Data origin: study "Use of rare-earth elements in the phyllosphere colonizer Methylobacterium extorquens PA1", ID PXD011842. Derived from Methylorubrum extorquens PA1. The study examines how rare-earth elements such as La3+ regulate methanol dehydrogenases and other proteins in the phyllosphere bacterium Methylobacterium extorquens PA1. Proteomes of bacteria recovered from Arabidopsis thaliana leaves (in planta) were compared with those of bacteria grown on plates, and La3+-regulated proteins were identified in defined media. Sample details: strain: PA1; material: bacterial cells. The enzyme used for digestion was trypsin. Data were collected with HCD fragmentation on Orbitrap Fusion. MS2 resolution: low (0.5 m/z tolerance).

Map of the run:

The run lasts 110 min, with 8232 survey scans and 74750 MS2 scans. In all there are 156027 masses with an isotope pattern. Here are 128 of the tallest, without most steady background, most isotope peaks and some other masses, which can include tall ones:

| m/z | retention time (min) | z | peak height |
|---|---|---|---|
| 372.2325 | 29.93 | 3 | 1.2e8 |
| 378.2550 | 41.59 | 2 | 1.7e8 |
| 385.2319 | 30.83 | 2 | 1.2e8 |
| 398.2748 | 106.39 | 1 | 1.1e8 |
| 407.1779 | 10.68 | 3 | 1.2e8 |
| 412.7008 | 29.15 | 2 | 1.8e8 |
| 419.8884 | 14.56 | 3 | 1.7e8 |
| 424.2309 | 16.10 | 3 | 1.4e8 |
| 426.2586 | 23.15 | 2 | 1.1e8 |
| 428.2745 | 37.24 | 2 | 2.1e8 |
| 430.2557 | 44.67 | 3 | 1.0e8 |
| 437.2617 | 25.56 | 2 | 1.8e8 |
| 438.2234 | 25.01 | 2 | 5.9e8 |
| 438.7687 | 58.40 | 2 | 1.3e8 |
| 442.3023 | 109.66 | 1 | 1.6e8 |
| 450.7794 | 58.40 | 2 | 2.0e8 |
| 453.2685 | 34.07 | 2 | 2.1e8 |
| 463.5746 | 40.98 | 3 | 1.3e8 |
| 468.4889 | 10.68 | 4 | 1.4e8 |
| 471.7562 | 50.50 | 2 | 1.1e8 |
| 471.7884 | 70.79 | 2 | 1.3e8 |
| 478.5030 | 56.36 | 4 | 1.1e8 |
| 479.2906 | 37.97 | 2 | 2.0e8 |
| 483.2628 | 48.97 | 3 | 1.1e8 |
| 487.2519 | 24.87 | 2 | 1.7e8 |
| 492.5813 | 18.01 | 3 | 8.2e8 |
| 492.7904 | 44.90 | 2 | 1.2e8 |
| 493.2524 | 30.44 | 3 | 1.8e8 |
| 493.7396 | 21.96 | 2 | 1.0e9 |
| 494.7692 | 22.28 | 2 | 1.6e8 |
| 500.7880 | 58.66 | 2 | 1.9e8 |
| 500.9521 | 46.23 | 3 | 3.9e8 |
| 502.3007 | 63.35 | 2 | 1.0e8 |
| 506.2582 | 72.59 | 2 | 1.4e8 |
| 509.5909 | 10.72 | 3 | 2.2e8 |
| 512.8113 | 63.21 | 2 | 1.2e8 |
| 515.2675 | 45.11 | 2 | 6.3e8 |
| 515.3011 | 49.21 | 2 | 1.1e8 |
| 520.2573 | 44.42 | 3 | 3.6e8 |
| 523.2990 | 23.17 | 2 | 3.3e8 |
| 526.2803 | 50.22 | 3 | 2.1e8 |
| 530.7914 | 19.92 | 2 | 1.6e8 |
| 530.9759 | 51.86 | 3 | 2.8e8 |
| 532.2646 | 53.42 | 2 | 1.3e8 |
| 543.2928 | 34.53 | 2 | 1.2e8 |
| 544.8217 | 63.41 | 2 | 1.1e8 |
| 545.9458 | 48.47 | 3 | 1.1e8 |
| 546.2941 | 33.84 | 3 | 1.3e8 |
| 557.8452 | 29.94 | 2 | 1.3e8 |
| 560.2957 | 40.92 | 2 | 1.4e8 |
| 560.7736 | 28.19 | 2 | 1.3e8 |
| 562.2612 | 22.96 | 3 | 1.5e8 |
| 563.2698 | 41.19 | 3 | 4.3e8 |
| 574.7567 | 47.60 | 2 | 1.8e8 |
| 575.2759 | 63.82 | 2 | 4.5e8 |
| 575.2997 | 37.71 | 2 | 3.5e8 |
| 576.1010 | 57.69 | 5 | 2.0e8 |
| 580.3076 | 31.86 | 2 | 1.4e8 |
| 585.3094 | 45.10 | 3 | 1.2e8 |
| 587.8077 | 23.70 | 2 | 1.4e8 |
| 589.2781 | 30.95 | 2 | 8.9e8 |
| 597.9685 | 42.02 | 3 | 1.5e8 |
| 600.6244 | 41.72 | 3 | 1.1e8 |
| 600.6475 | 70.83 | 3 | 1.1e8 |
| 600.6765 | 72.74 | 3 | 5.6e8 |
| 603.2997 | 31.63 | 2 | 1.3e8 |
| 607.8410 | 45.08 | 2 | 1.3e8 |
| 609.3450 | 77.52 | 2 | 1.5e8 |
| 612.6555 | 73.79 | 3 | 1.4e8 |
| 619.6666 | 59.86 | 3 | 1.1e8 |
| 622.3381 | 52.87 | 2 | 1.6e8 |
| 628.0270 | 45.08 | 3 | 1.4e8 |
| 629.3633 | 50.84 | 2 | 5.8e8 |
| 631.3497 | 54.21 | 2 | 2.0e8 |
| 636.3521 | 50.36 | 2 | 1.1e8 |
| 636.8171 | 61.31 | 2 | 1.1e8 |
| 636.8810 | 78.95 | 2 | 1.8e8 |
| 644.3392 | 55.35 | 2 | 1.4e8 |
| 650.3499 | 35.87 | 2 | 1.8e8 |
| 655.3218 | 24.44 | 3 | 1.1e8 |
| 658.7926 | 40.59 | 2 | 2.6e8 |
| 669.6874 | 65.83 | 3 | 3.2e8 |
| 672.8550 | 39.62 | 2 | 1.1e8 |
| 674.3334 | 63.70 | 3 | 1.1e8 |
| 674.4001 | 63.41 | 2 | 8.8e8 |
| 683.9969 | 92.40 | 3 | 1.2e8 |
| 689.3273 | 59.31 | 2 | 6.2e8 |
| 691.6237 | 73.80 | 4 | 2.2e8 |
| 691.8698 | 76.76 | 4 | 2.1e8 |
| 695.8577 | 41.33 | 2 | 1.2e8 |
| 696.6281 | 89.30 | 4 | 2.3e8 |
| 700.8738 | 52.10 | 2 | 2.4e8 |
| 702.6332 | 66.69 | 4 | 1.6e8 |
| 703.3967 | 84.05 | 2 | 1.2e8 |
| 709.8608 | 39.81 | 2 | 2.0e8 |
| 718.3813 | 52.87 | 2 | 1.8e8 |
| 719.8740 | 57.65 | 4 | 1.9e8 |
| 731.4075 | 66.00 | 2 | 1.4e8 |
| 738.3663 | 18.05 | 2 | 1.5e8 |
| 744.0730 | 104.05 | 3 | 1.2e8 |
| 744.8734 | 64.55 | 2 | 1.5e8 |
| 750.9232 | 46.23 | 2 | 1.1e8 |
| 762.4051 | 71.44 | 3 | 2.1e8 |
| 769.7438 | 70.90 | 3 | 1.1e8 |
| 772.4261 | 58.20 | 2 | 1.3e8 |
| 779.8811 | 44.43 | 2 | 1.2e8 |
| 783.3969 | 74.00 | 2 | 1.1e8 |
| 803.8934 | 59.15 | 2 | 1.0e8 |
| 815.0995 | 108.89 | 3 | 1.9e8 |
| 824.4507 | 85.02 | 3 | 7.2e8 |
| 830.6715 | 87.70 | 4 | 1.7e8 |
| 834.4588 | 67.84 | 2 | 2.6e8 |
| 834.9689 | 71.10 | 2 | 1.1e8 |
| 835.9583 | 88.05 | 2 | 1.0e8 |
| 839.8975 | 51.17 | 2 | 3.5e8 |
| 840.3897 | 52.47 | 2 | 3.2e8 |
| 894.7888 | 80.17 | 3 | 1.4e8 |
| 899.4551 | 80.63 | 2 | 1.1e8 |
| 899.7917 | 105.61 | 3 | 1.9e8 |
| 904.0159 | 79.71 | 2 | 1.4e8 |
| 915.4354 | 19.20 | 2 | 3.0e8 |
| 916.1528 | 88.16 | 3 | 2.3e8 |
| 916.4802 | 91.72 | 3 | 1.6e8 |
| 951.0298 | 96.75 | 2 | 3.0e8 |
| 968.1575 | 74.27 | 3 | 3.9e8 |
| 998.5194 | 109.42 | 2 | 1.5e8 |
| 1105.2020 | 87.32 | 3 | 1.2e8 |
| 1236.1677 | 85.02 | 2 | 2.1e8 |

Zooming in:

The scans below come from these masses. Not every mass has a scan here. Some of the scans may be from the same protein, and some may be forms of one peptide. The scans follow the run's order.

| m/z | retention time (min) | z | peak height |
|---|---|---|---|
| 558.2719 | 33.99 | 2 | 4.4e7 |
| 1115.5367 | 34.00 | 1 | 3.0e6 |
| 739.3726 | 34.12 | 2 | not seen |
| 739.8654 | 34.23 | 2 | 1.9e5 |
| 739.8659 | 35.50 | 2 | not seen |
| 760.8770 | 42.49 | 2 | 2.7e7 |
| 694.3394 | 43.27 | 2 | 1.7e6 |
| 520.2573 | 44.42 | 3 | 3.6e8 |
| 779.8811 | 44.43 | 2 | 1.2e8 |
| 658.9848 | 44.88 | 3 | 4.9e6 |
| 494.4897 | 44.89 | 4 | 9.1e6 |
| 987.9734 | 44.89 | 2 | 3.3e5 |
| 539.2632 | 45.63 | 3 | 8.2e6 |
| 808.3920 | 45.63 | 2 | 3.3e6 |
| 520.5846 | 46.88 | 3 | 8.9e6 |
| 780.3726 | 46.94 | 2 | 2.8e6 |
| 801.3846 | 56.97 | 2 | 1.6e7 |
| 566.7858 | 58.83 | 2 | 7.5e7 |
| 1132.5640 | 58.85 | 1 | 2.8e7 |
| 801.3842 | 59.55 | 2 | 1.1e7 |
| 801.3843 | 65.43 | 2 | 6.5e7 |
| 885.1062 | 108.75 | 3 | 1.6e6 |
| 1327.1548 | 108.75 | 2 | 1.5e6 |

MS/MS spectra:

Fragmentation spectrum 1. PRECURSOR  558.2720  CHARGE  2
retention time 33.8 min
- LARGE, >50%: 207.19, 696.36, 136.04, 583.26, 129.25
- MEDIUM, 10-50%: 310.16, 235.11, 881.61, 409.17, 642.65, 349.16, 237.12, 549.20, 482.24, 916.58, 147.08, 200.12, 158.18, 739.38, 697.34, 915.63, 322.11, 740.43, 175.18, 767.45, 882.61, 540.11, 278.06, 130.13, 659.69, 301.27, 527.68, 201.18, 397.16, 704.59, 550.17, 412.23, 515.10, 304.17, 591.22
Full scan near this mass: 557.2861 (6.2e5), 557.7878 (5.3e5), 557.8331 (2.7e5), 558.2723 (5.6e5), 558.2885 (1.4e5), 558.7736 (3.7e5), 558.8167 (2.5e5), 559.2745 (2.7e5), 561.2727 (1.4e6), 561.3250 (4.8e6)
Fragment assignments: y1+ = 147.08, y2+ = 310.16, y4+ = 482.24, y5+ = 583.26, y6+ = 696.36, y7+ = 767.45, y8+ = 881.61, b2+ = 235.11, b3+ = 349.16, a2+ = 207.19, p-H2O++ = 549.20, imm. Y = 136.04, y6+ isotope = 697.34, y8+ isotope = 882.61
Best match: AYNAITGDYK - confident, 99%
Source protein: Methanol dehydrogenase, alpha subunit (mxaF, A0A1P8QPB7, Methylorubrum extorquens)

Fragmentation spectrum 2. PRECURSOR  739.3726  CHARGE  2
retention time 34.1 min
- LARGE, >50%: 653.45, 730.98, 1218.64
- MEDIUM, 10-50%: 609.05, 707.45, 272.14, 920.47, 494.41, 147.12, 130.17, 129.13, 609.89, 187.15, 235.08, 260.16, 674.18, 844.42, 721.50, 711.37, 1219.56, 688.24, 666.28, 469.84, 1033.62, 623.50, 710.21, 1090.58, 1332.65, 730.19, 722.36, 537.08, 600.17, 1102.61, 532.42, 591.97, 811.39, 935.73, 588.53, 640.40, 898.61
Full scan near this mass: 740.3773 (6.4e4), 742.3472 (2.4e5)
Fragment assignments: y1+ = 147.12, y2+ = 260.16, y11++ = 653.45, b8+ = 920.47, b9+ = 1033.62, b10+ = 1090.58, b11+ = 1218.64, y1-H2O+ = 129.13, y1-NH3+ = 130.17, b11+ isotope = 1219.56
Best match: GDRQNYEGLGQIK - confident, 99%
Source protein: Methanol dehydrogenase, alpha subunit (mxaF, A0A1P8QPB7, Methylorubrum extorquens)

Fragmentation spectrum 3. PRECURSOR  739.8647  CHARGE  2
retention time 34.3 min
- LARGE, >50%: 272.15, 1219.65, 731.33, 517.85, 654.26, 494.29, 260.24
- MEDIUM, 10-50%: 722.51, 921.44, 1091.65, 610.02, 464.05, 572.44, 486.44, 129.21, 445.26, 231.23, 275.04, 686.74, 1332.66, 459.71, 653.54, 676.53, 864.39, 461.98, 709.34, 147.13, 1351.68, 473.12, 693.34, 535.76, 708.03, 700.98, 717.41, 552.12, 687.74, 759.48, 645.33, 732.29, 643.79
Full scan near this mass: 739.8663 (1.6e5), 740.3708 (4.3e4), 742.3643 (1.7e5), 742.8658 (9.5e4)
Fragment assignments: y1+ = 147.13, y2+ = 260.24, y4+ = 445.26, y11++ = 654.26, b5+ = 572.44, b7+ = 864.39, b8+ = 921.44, b9++ = 517.85, b10+ = 1091.65, b11+ = 1219.65, b12+ = 1332.66, y1-H2O+ = 129.21, b6-H2O+ = 717.41, p-H2O++ = 731.33
Best match: GDRQN(+0.98)YEGLGQIK - likely, 70%; else GDRQ(+0.98)NYEGLGQIK - unlikely, 25%
Source protein: Methanol dehydrogenase, alpha subunit (mxaF, A0A1P8QPB7, Methylorubrum extorquens)

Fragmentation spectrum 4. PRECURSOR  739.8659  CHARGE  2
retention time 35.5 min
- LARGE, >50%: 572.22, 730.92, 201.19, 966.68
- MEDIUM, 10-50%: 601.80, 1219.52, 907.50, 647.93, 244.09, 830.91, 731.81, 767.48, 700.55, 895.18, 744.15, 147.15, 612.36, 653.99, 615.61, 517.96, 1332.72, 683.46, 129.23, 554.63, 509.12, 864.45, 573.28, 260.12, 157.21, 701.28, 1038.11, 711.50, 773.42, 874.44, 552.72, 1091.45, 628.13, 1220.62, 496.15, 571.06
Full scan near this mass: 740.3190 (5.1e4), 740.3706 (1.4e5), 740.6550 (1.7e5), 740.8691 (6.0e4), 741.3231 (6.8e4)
Fragment assignments: y1+ = 147.15, y2+ = 260.12, y8+ = 907.50, y11++ = 653.99, y12++ = 711.50, b5+ = 572.22, b7+ = 864.45, b9++ = 517.96, b10+ = 1091.45, b11+ = 1219.52, b12+ = 1332.72, p-H2O++ = 730.92, b5+ isotope = 573.28, b11+ isotope = 1220.62
Best match: GDRQN(+0.98)YEGLGQIK - probable, 85%; else GDRQ(+0.98)NYEGLGQIK - unlikely, 10%
Source protein: Methanol dehydrogenase, alpha subunit (mxaF, A0A1P8QPB7, Methylorubrum extorquens)

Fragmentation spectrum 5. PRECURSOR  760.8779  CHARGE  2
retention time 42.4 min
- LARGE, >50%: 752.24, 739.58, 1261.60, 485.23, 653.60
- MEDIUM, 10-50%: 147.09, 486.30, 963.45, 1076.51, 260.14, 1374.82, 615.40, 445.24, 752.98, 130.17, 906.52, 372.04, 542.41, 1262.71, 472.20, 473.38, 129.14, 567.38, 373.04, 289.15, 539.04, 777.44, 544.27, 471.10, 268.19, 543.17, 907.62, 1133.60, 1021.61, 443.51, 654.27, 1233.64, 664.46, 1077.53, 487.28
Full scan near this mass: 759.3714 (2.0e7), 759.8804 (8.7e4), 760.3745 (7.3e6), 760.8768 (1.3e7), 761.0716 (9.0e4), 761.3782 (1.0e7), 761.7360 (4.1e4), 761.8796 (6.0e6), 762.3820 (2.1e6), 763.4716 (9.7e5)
Fragment assignments: y1+ = 147.09, y2+ = 260.14, y4+ = 445.24, y6+ = 615.40, y9+ = 1021.61, y11++ = 653.60, b3+ = 372.04, b6+ = 777.44, b7+ = 906.52, b8+ = 963.45, b9+ = 1076.51, b9++ = 539.04, b10+ = 1133.60, b10++ = 567.38, b11+ = 1261.60, b12+ = 1374.82, y1-H2O+ = 129.14, y1-NH3+ = 130.17, a4+ = 472.20, a11+ = 1233.64, p-H2O++ = 752.24, b9+ isotope = 1077.53, b11+ isotope = 1262.71
Best match: (+43.01)-GDRQNYEGLGQIK - possible, 45%
Source protein: Methanol dehydrogenase, alpha subunit (mxaF, A0A1P8QPB7, Methylorubrum extorquens), if the peptide is right

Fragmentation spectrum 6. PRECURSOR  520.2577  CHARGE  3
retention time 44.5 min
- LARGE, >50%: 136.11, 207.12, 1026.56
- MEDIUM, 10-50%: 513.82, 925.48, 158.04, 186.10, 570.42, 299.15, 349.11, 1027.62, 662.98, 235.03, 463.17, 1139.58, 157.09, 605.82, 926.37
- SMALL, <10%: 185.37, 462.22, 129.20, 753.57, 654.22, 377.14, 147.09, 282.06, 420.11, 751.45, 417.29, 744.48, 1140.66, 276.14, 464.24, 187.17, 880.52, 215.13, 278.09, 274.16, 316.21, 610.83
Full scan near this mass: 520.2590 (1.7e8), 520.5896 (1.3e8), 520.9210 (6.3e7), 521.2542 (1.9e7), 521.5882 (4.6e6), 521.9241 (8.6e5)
Relative to scan 1, this peptide measures about 443.22 Da heavier. Recurring here: scan 1's b2+, b3+ and y1+. Moved by the same mass: scan 1's y2+ to 753.57 (y5+ here), y4+ to 925.48 (y7+ here), y5+ to 1026.56 (y8+ here), y6+ to 1139.58 (y9+ here).
Fragment assignments: y1+ = 147.09, y2+ = 276.14, y3+ = 462.22, y5+ = 753.57, y5++ = 377.14, y7+ = 925.48, y7++ = 463.17, y8+ = 1026.56, y8++ = 513.82, y9+ = 1139.58, y9++ = 570.42, y10++ = 605.82, y11++ = 662.98, y12++ = 744.48, b2+ = 235.03, b3+ = 349.11, b4+ = 420.11, a2+ = 207.12, imm. Y = 136.11, y7+ isotope = 926.37, y8+ isotope = 1027.62, y9+ isotope = 1140.66
Best match: AYNAITGDYKWEK - confident, 99%
Source protein: Methanol dehydrogenase, alpha subunit (mxaF, A0A1P8QPB7, Methylorubrum extorquens)

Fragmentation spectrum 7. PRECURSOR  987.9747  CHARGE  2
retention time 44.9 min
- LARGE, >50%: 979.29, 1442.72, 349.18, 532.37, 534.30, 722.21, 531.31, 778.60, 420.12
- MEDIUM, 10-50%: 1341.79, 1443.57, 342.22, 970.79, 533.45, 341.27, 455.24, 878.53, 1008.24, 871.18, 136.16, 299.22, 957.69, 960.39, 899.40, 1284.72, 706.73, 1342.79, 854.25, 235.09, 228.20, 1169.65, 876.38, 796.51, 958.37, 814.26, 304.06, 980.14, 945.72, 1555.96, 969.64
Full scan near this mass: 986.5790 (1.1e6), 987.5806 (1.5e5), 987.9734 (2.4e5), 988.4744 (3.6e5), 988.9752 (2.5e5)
Compared with scan 6, the neutral mass is about 416.18 Da heavier. The peaks in common include scan 6's b2+, b3+ and b4+. Shifted by that mass, divided by the ion's charge: scan 6's y3+ to 878.53 (y6+ here), y5+ to 1169.65 (y8+ here), y7+ to 1341.79 (y10+ here), y8+ to 1442.72 (y11+ here), y8++ to 722.21 (y11++ here).
Fragment assignments: y2+ = 304.06, y6+ = 878.53, y8+ = 1169.65, y9+ = 1284.72, y10+ = 1341.79, y11+ = 1442.72, y11++ = 722.21, y12+ = 1555.96, y12++ = 778.60, y13++ = 814.26, y14++ = 871.18, b2+ = 235.09, b3+ = 349.18, b4+ = 420.12, b9+ = 969.64, p-H2O++ = 979.29, imm. Y = 136.16, y10+ isotope = 1342.79, y11+ isotope = 1443.57
Best match: AYNAITGDYKWEKMER - confident, 99%
Source protein: Methanol dehydrogenase, alpha subunit (mxaF, A0A1P8QPB7, Methylorubrum extorquens)

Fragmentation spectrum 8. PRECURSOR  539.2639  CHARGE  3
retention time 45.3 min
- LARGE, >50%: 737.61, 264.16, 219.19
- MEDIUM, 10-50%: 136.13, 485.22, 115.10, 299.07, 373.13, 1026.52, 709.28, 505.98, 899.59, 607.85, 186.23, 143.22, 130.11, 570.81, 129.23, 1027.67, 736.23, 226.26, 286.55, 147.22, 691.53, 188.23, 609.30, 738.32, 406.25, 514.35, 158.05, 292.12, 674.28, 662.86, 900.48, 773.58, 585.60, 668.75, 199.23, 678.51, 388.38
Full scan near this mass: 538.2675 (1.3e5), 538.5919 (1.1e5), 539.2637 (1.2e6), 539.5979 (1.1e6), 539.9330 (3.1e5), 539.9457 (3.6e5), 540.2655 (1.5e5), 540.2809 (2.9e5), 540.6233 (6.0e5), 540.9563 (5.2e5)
Compared with scan 6, this peptide measures about 57.02 Da heavier. Recurring here: scan 6's y1+ and y11++. Moved by the same mass: that scan's b2+ to 292.12, b3+ to 406.25.
Fragment assignments: y1+ = 147.22, y11++ = 662.86, b2+ = 292.12, b3+ = 406.25, b6+ = 691.53, y1-NH3+ = 130.11, b3-H2O+ = 388.38, a2+ = 264.16, b1+ or y1-H2O+ = 129.23, y8+ or b9+ = 1026.52, imm. Y = 136.13
Best match: (+57.02)-AYNAITGDYKWEK - possible, 50%
Source protein: Methanol dehydrogenase, alpha subunit (mxaF, A0A1P8QPB7, Methylorubrum extorquens), if the peptide is right

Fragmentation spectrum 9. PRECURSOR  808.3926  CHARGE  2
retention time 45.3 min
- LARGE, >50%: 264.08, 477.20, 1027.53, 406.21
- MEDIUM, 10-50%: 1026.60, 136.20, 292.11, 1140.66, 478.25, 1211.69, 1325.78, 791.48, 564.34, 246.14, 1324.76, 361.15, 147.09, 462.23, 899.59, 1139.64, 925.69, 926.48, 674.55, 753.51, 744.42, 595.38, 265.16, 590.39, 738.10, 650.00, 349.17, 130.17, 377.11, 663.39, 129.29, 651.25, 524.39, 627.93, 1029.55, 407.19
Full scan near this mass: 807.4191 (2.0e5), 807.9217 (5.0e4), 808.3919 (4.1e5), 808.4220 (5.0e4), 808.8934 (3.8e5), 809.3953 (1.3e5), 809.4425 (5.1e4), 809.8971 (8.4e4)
Compared with scan 6, the neutral mass is about 57.02 Da heavier. Recurring here: scan 6's y1+, y3+, y5+, y7+, y8+, y9+ and y12++. Shifted by that mass: that scan's b2+ to 292.11, b3+ to 406.21, b4+ to 477.20.
Fragment assignments: y1+ = 147.09, y3+ = 462.23, y5+ = 753.51, y7+ = 925.69, y8+ = 1026.60, y9+ = 1139.64, y11+ = 1324.76, y12++ = 744.42, b2+ = 292.11, b3+ = 406.21, b4+ = 477.20, y1-NH3+ = 130.17, a2+ = 264.08, b1+ or y1-H2O+ = 129.29, y4+ or b5+ = 590.39, imm. Y = 136.20, b3+ isotope = 407.19, b4+ isotope = 478.25
Best match: (+57.02)-AYNAITGDYKWEK - probable, 85%
Source protein: Methanol dehydrogenase, alpha subunit (mxaF, A0A1P8QPB7, Methylorubrum extorquens)

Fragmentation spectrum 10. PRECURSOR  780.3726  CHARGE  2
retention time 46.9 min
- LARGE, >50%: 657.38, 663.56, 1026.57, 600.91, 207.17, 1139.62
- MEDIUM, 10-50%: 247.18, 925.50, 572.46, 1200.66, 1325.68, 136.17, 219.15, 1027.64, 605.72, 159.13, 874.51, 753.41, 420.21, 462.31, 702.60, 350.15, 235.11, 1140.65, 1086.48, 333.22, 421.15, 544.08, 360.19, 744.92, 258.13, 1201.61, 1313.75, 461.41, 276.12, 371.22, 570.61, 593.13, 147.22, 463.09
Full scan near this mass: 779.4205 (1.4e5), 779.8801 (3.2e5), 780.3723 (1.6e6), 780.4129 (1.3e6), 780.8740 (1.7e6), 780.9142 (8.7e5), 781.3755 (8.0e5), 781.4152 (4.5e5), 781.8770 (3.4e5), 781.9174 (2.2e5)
Compared with scan 6, the neutral mass is about 0.98 Da heavier. Shared peaks include that scan's y3+, y5+, y7+, y8+, y9+, y9++, y10++ and y12++.
Fragment assignments: y1+ = 147.22, y2+ = 276.12, y3+ = 462.31, y5+ = 753.41, y7+ = 925.50, y8+ = 1026.57, y9+ = 1139.62, y9++ = 570.61, y10++ = 605.72, y11+ = 1325.68, y11++ = 663.56, y12++ = 744.92, b2+ = 235.11, b3+ = 350.15, y2-H2O+ = 258.13, b3-NH3+ = 333.22, a2+ = 207.17, imm. Y = 136.17, imm. W = 159.13, y8+ isotope = 1027.64, y9+ isotope = 1140.65
Best match: AYN(+0.98)AITGDYKWEK - confident, 99%
Source protein: Methanol dehydrogenase, alpha subunit (mxaF, A0A1P8QPB7, Methylorubrum extorquens)

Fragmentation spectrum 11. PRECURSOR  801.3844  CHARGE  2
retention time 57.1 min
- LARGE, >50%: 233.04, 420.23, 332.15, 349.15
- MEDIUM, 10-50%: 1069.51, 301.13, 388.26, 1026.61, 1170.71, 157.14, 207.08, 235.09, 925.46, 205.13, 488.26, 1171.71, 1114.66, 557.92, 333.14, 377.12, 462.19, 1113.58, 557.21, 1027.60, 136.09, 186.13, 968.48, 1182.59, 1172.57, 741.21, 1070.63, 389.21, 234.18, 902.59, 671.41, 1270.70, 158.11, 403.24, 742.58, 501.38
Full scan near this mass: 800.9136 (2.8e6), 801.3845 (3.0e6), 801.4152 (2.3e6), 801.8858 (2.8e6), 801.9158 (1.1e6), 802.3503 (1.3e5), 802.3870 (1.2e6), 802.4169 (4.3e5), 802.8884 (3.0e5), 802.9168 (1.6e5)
Against scan 6, this peptide measures about 43.00 Da heavier. Recurring here: scan 6's b2+, b3+ and b4+. Moved by the same mass: scan 6's y7+ to 968.48, y8+ to 1069.51, y9+ to 1182.59.
Fragment assignments: y7+ = 968.48, y8+ = 1069.51, y9+ = 1182.59, b2+ = 235.09, b3+ = 349.15, b4+ = 420.23, y3-NH3+ = 488.26, b3-NH3+ = 332.15, b4-NH3+ = 403.24, a2+ = 207.08, imm. Y = 136.09, y8+ isotope = 1070.63
Best match: AYNAITGDYKWEK(+43.01) - possible, 50%; else AYNAITGDYK(+43.01)WEK - unlikely, 35%
Source protein: Methanol dehydrogenase, alpha subunit (mxaF, A0A1P8QPB7, Methylorubrum extorquens)

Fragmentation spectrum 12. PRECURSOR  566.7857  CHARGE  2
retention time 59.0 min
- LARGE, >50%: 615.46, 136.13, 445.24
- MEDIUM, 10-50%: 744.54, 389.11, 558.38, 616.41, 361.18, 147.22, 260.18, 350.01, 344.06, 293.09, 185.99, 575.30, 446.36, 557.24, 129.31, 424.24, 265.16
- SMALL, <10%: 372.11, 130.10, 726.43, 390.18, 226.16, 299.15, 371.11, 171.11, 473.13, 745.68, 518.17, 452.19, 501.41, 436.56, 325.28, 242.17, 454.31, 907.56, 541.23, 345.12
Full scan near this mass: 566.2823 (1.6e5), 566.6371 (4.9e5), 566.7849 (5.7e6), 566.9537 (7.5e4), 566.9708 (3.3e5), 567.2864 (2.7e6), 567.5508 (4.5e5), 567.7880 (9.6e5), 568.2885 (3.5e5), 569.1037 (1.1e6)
Compared with scan 2, this peptide measures about 345.17 Da lighter. The peaks in common include that scan's y1+ and y2+. Moved by the same mass: scan 2's b8+ to 575.30 (b5+ here).
Fragment assignments: y1+ = 147.22, y2+ = 260.18, y4+ = 445.24, y5+ = 558.38, y6+ = 615.46, y7+ = 744.54, y8+ = 907.56, y8++ = 454.31, b2+ = 226.16, b3+ = 389.11, b4+ = 518.17, b5+ = 575.30, y2-H2O+ = 242.17, y7-H2O+ = 726.43, b3-H2O+ = 371.11, b3-NH3+ = 372.11, b5-H2O+ = 557.24, a3+ = 361.18, imm. Y = 136.13, b3+ isotope = 390.18, y4+ isotope = 446.36, y6+ isotope = 616.41, y7+ isotope = 745.68
Best match: (-17.03)-QNYEGLGQIK - confident, 99%
Source protein: Methanol dehydrogenase, alpha subunit (mxaF, A0A1P8QPB7, Methylorubrum extorquens)

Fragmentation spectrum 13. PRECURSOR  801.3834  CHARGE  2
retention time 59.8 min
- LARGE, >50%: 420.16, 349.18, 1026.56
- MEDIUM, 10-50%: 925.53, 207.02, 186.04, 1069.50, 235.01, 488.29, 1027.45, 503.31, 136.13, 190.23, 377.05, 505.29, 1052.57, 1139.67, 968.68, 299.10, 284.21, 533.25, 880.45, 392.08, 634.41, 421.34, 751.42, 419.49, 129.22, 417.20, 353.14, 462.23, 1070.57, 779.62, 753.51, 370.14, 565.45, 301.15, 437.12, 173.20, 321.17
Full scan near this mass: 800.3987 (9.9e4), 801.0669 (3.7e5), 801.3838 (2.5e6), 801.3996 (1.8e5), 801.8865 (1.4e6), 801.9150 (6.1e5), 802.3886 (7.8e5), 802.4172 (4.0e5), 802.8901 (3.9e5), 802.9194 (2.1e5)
Fragment assignments: y3+ = 462.23, y8+ = 1069.50, b2+ = 235.01, b3+ = 349.18, b4+ = 420.16, b5+ = 533.25, b6+ = 634.41, a2+ = 207.02, a3+ = 321.17, a5+ = 505.29, imm. Y = 136.13, b4+ isotope = 421.34, y8+ isotope = 1070.57
Best match: AYNAITGDYK(+43.01)WEK - possible, 40%; else AYNAITGDYKWEK(+43.01) - unlikely, 30%
Source protein: Methanol dehydrogenase, alpha subunit (mxaF, A0A1P8QPB7, Methylorubrum extorquens), if the peptide is right

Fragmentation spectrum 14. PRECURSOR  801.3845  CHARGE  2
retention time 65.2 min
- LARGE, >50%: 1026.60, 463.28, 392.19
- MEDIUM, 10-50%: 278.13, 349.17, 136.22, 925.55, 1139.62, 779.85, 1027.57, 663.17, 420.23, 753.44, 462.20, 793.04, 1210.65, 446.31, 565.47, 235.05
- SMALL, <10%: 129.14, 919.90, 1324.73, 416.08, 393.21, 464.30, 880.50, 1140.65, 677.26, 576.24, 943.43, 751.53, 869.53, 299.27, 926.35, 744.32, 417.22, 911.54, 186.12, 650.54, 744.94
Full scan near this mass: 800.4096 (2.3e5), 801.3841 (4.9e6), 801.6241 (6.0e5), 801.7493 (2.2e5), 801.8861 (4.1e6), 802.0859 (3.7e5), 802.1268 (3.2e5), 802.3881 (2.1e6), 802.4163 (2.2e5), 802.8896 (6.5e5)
Relative to scan 9, the neutral mass is about 14.02 Da lighter. Shared peaks include scan 9's y3+, y5+, y7+, y8+, y9+, y11+ and y12++. Moved by the same mass: scan 9's b2+ to 278.13, b3+ to 392.19, b4+ to 463.28.
Fragment assignments: y3+ = 462.20, y5+ = 753.44, y7+ = 925.55, y8+ = 1026.60, y9+ = 1139.62, y10+ = 1210.65, y11+ = 1324.73, y11++ = 663.17, y12++ = 744.32, b2+ = 278.13, b3+ = 392.19, b4+ = 463.28, b5+ = 576.24, b6+ = 677.26, y1-H2O+ = 129.14, b4-NH3+ = 446.31, imm. Y = 136.22, b3+ isotope = 393.21, b4+ isotope = 464.30, y8+ isotope = 1027.57
Best match: (+43.01)-AYNAITGDYKWEK - likely, 75%
Source protein: Methanol dehydrogenase, alpha subunit (mxaF, A0A1P8QPB7, Methylorubrum extorquens), if the peptide is right

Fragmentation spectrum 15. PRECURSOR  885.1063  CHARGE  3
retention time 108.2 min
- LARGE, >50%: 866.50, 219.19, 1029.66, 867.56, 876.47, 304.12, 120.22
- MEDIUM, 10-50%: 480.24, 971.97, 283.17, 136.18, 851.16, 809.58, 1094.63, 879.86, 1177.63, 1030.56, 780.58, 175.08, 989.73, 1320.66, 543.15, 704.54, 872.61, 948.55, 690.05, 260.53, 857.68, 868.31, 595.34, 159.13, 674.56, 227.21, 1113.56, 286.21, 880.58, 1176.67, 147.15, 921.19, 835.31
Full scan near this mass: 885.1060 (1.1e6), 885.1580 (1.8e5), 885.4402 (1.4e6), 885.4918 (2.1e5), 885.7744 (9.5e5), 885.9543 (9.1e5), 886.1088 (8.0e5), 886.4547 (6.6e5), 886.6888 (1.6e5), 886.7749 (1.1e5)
Fragment assignments: y1+ = 147.15, y2+ = 260.53, y4+ = 480.24, y5+ = 595.34, y7+ = 809.58, y8+ = 866.50, y9+ = 1029.66, y10+ = 1176.67, b2+ = 219.19, b14++ = 690.05, imm. F = 120.22, imm. Y = 136.18, imm. W = 159.13, y8+ isotope = 867.56, y9+ isotope = 1030.56
Best match: FAVWGGTMATAGDLVFYGTLDGYLK - probable, 90%
Source protein: Methanol dehydrogenase, alpha subunit (mxaF, A0A1P8QPB7, Methylorubrum extorquens)

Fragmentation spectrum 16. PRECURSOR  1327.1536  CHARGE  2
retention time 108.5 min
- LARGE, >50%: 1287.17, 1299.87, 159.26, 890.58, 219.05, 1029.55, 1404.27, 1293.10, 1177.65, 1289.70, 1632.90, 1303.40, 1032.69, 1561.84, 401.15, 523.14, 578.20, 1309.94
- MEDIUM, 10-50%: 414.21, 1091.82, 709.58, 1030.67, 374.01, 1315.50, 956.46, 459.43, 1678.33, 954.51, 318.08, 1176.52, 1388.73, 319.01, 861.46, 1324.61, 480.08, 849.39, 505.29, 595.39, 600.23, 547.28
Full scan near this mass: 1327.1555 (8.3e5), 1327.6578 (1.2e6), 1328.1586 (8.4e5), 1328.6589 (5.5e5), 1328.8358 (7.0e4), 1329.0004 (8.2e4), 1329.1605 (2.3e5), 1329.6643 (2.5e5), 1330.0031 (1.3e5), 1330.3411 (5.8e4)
The same neutral mass as scan 15, in a different charge state and at about the same time. The peaks in common include scan 15's b2+, y4+, y5+, y9+ and y10+.
Fragment assignments: y4+ = 480.08, y5+ = 595.39, y9+ = 1029.55, y10+ = 1176.52, y12+ = 1388.73, b2+ = 219.05, b3+ = 318.08, b6-H2O+ = 600.23, imm. W = 159.26, y9+ isotope = 1030.67
Best match: FAVWGGTMATAGDLVFYGTLDGYLK - probable, 90%
Source protein: Methanol dehydrogenase, alpha subunit (mxaF, A0A1P8QPB7, Methylorubrum extorquens)

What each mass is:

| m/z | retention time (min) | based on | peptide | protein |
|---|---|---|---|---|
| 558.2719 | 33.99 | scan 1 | AYNAITGDYK | mxaF |
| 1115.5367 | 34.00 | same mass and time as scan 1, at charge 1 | AYNAITGDYK | mxaF |
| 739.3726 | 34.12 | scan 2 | GDRQNYEGLGQIK | mxaF |
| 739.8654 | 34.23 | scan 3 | GDRQN(+0.98)YEGLGQIK (site uncertain) | mxaF |
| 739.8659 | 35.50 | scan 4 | GDRQN(+0.98)YEGLGQIK (site uncertain) | mxaF |
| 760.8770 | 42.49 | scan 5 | (+43.01)-GDRQNYEGLGQIK (only a guess) | mxaF, if the peptide is right |
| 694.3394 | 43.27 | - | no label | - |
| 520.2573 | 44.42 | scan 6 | AYNAITGDYKWEK | mxaF |
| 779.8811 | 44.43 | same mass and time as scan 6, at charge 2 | AYNAITGDYKWEK | mxaF |
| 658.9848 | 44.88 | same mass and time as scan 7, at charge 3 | AYNAITGDYKWEKMER | mxaF |
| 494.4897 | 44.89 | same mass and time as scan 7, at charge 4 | AYNAITGDYKWEKMER | mxaF |
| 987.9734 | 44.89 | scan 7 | AYNAITGDYKWEKMER | mxaF |
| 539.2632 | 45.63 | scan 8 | (+57.02)-AYNAITGDYKWEK (uncertain) | mxaF, if the peptide is right |
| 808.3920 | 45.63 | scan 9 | (+57.02)-AYNAITGDYKWEK | mxaF |
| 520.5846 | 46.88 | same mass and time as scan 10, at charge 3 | AYN(+0.98)AITGDYKWEK | mxaF |
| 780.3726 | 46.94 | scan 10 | AYN(+0.98)AITGDYKWEK | mxaF |
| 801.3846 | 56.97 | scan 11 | AYNAITGDYKWEK(+43.01) (site uncertain) | mxaF |
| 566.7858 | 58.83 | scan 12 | (-17.03)-QNYEGLGQIK | mxaF |
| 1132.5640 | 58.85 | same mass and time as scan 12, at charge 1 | (-17.03)-QNYEGLGQIK | mxaF |
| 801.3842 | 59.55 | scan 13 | AYNAITGDYK(+43.01)WEK (only a guess) | mxaF, if the peptide is right |
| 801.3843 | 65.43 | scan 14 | (+43.01)-AYNAITGDYKWEK (uncertain) | mxaF, if the peptide is right |
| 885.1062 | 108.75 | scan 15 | FAVWGGTMATAGDLVFYGTLDGYLK | mxaF |
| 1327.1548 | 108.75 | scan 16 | FAVWGGTMATAGDLVFYGTLDGYLK | mxaF |

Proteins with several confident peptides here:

- Scans 1, 2, 3, 4, 6, 7, 9, 10, 11, 12, 15 and 16: 6 peptides of Methanol dehydrogenase, alpha subunit (mxaF, A0A1P8QPB7, Methylorubrum extorquens). These scans cover residues 471-524 of its 626 residues. Scans 5, 8, 13 and 14 may belong here too.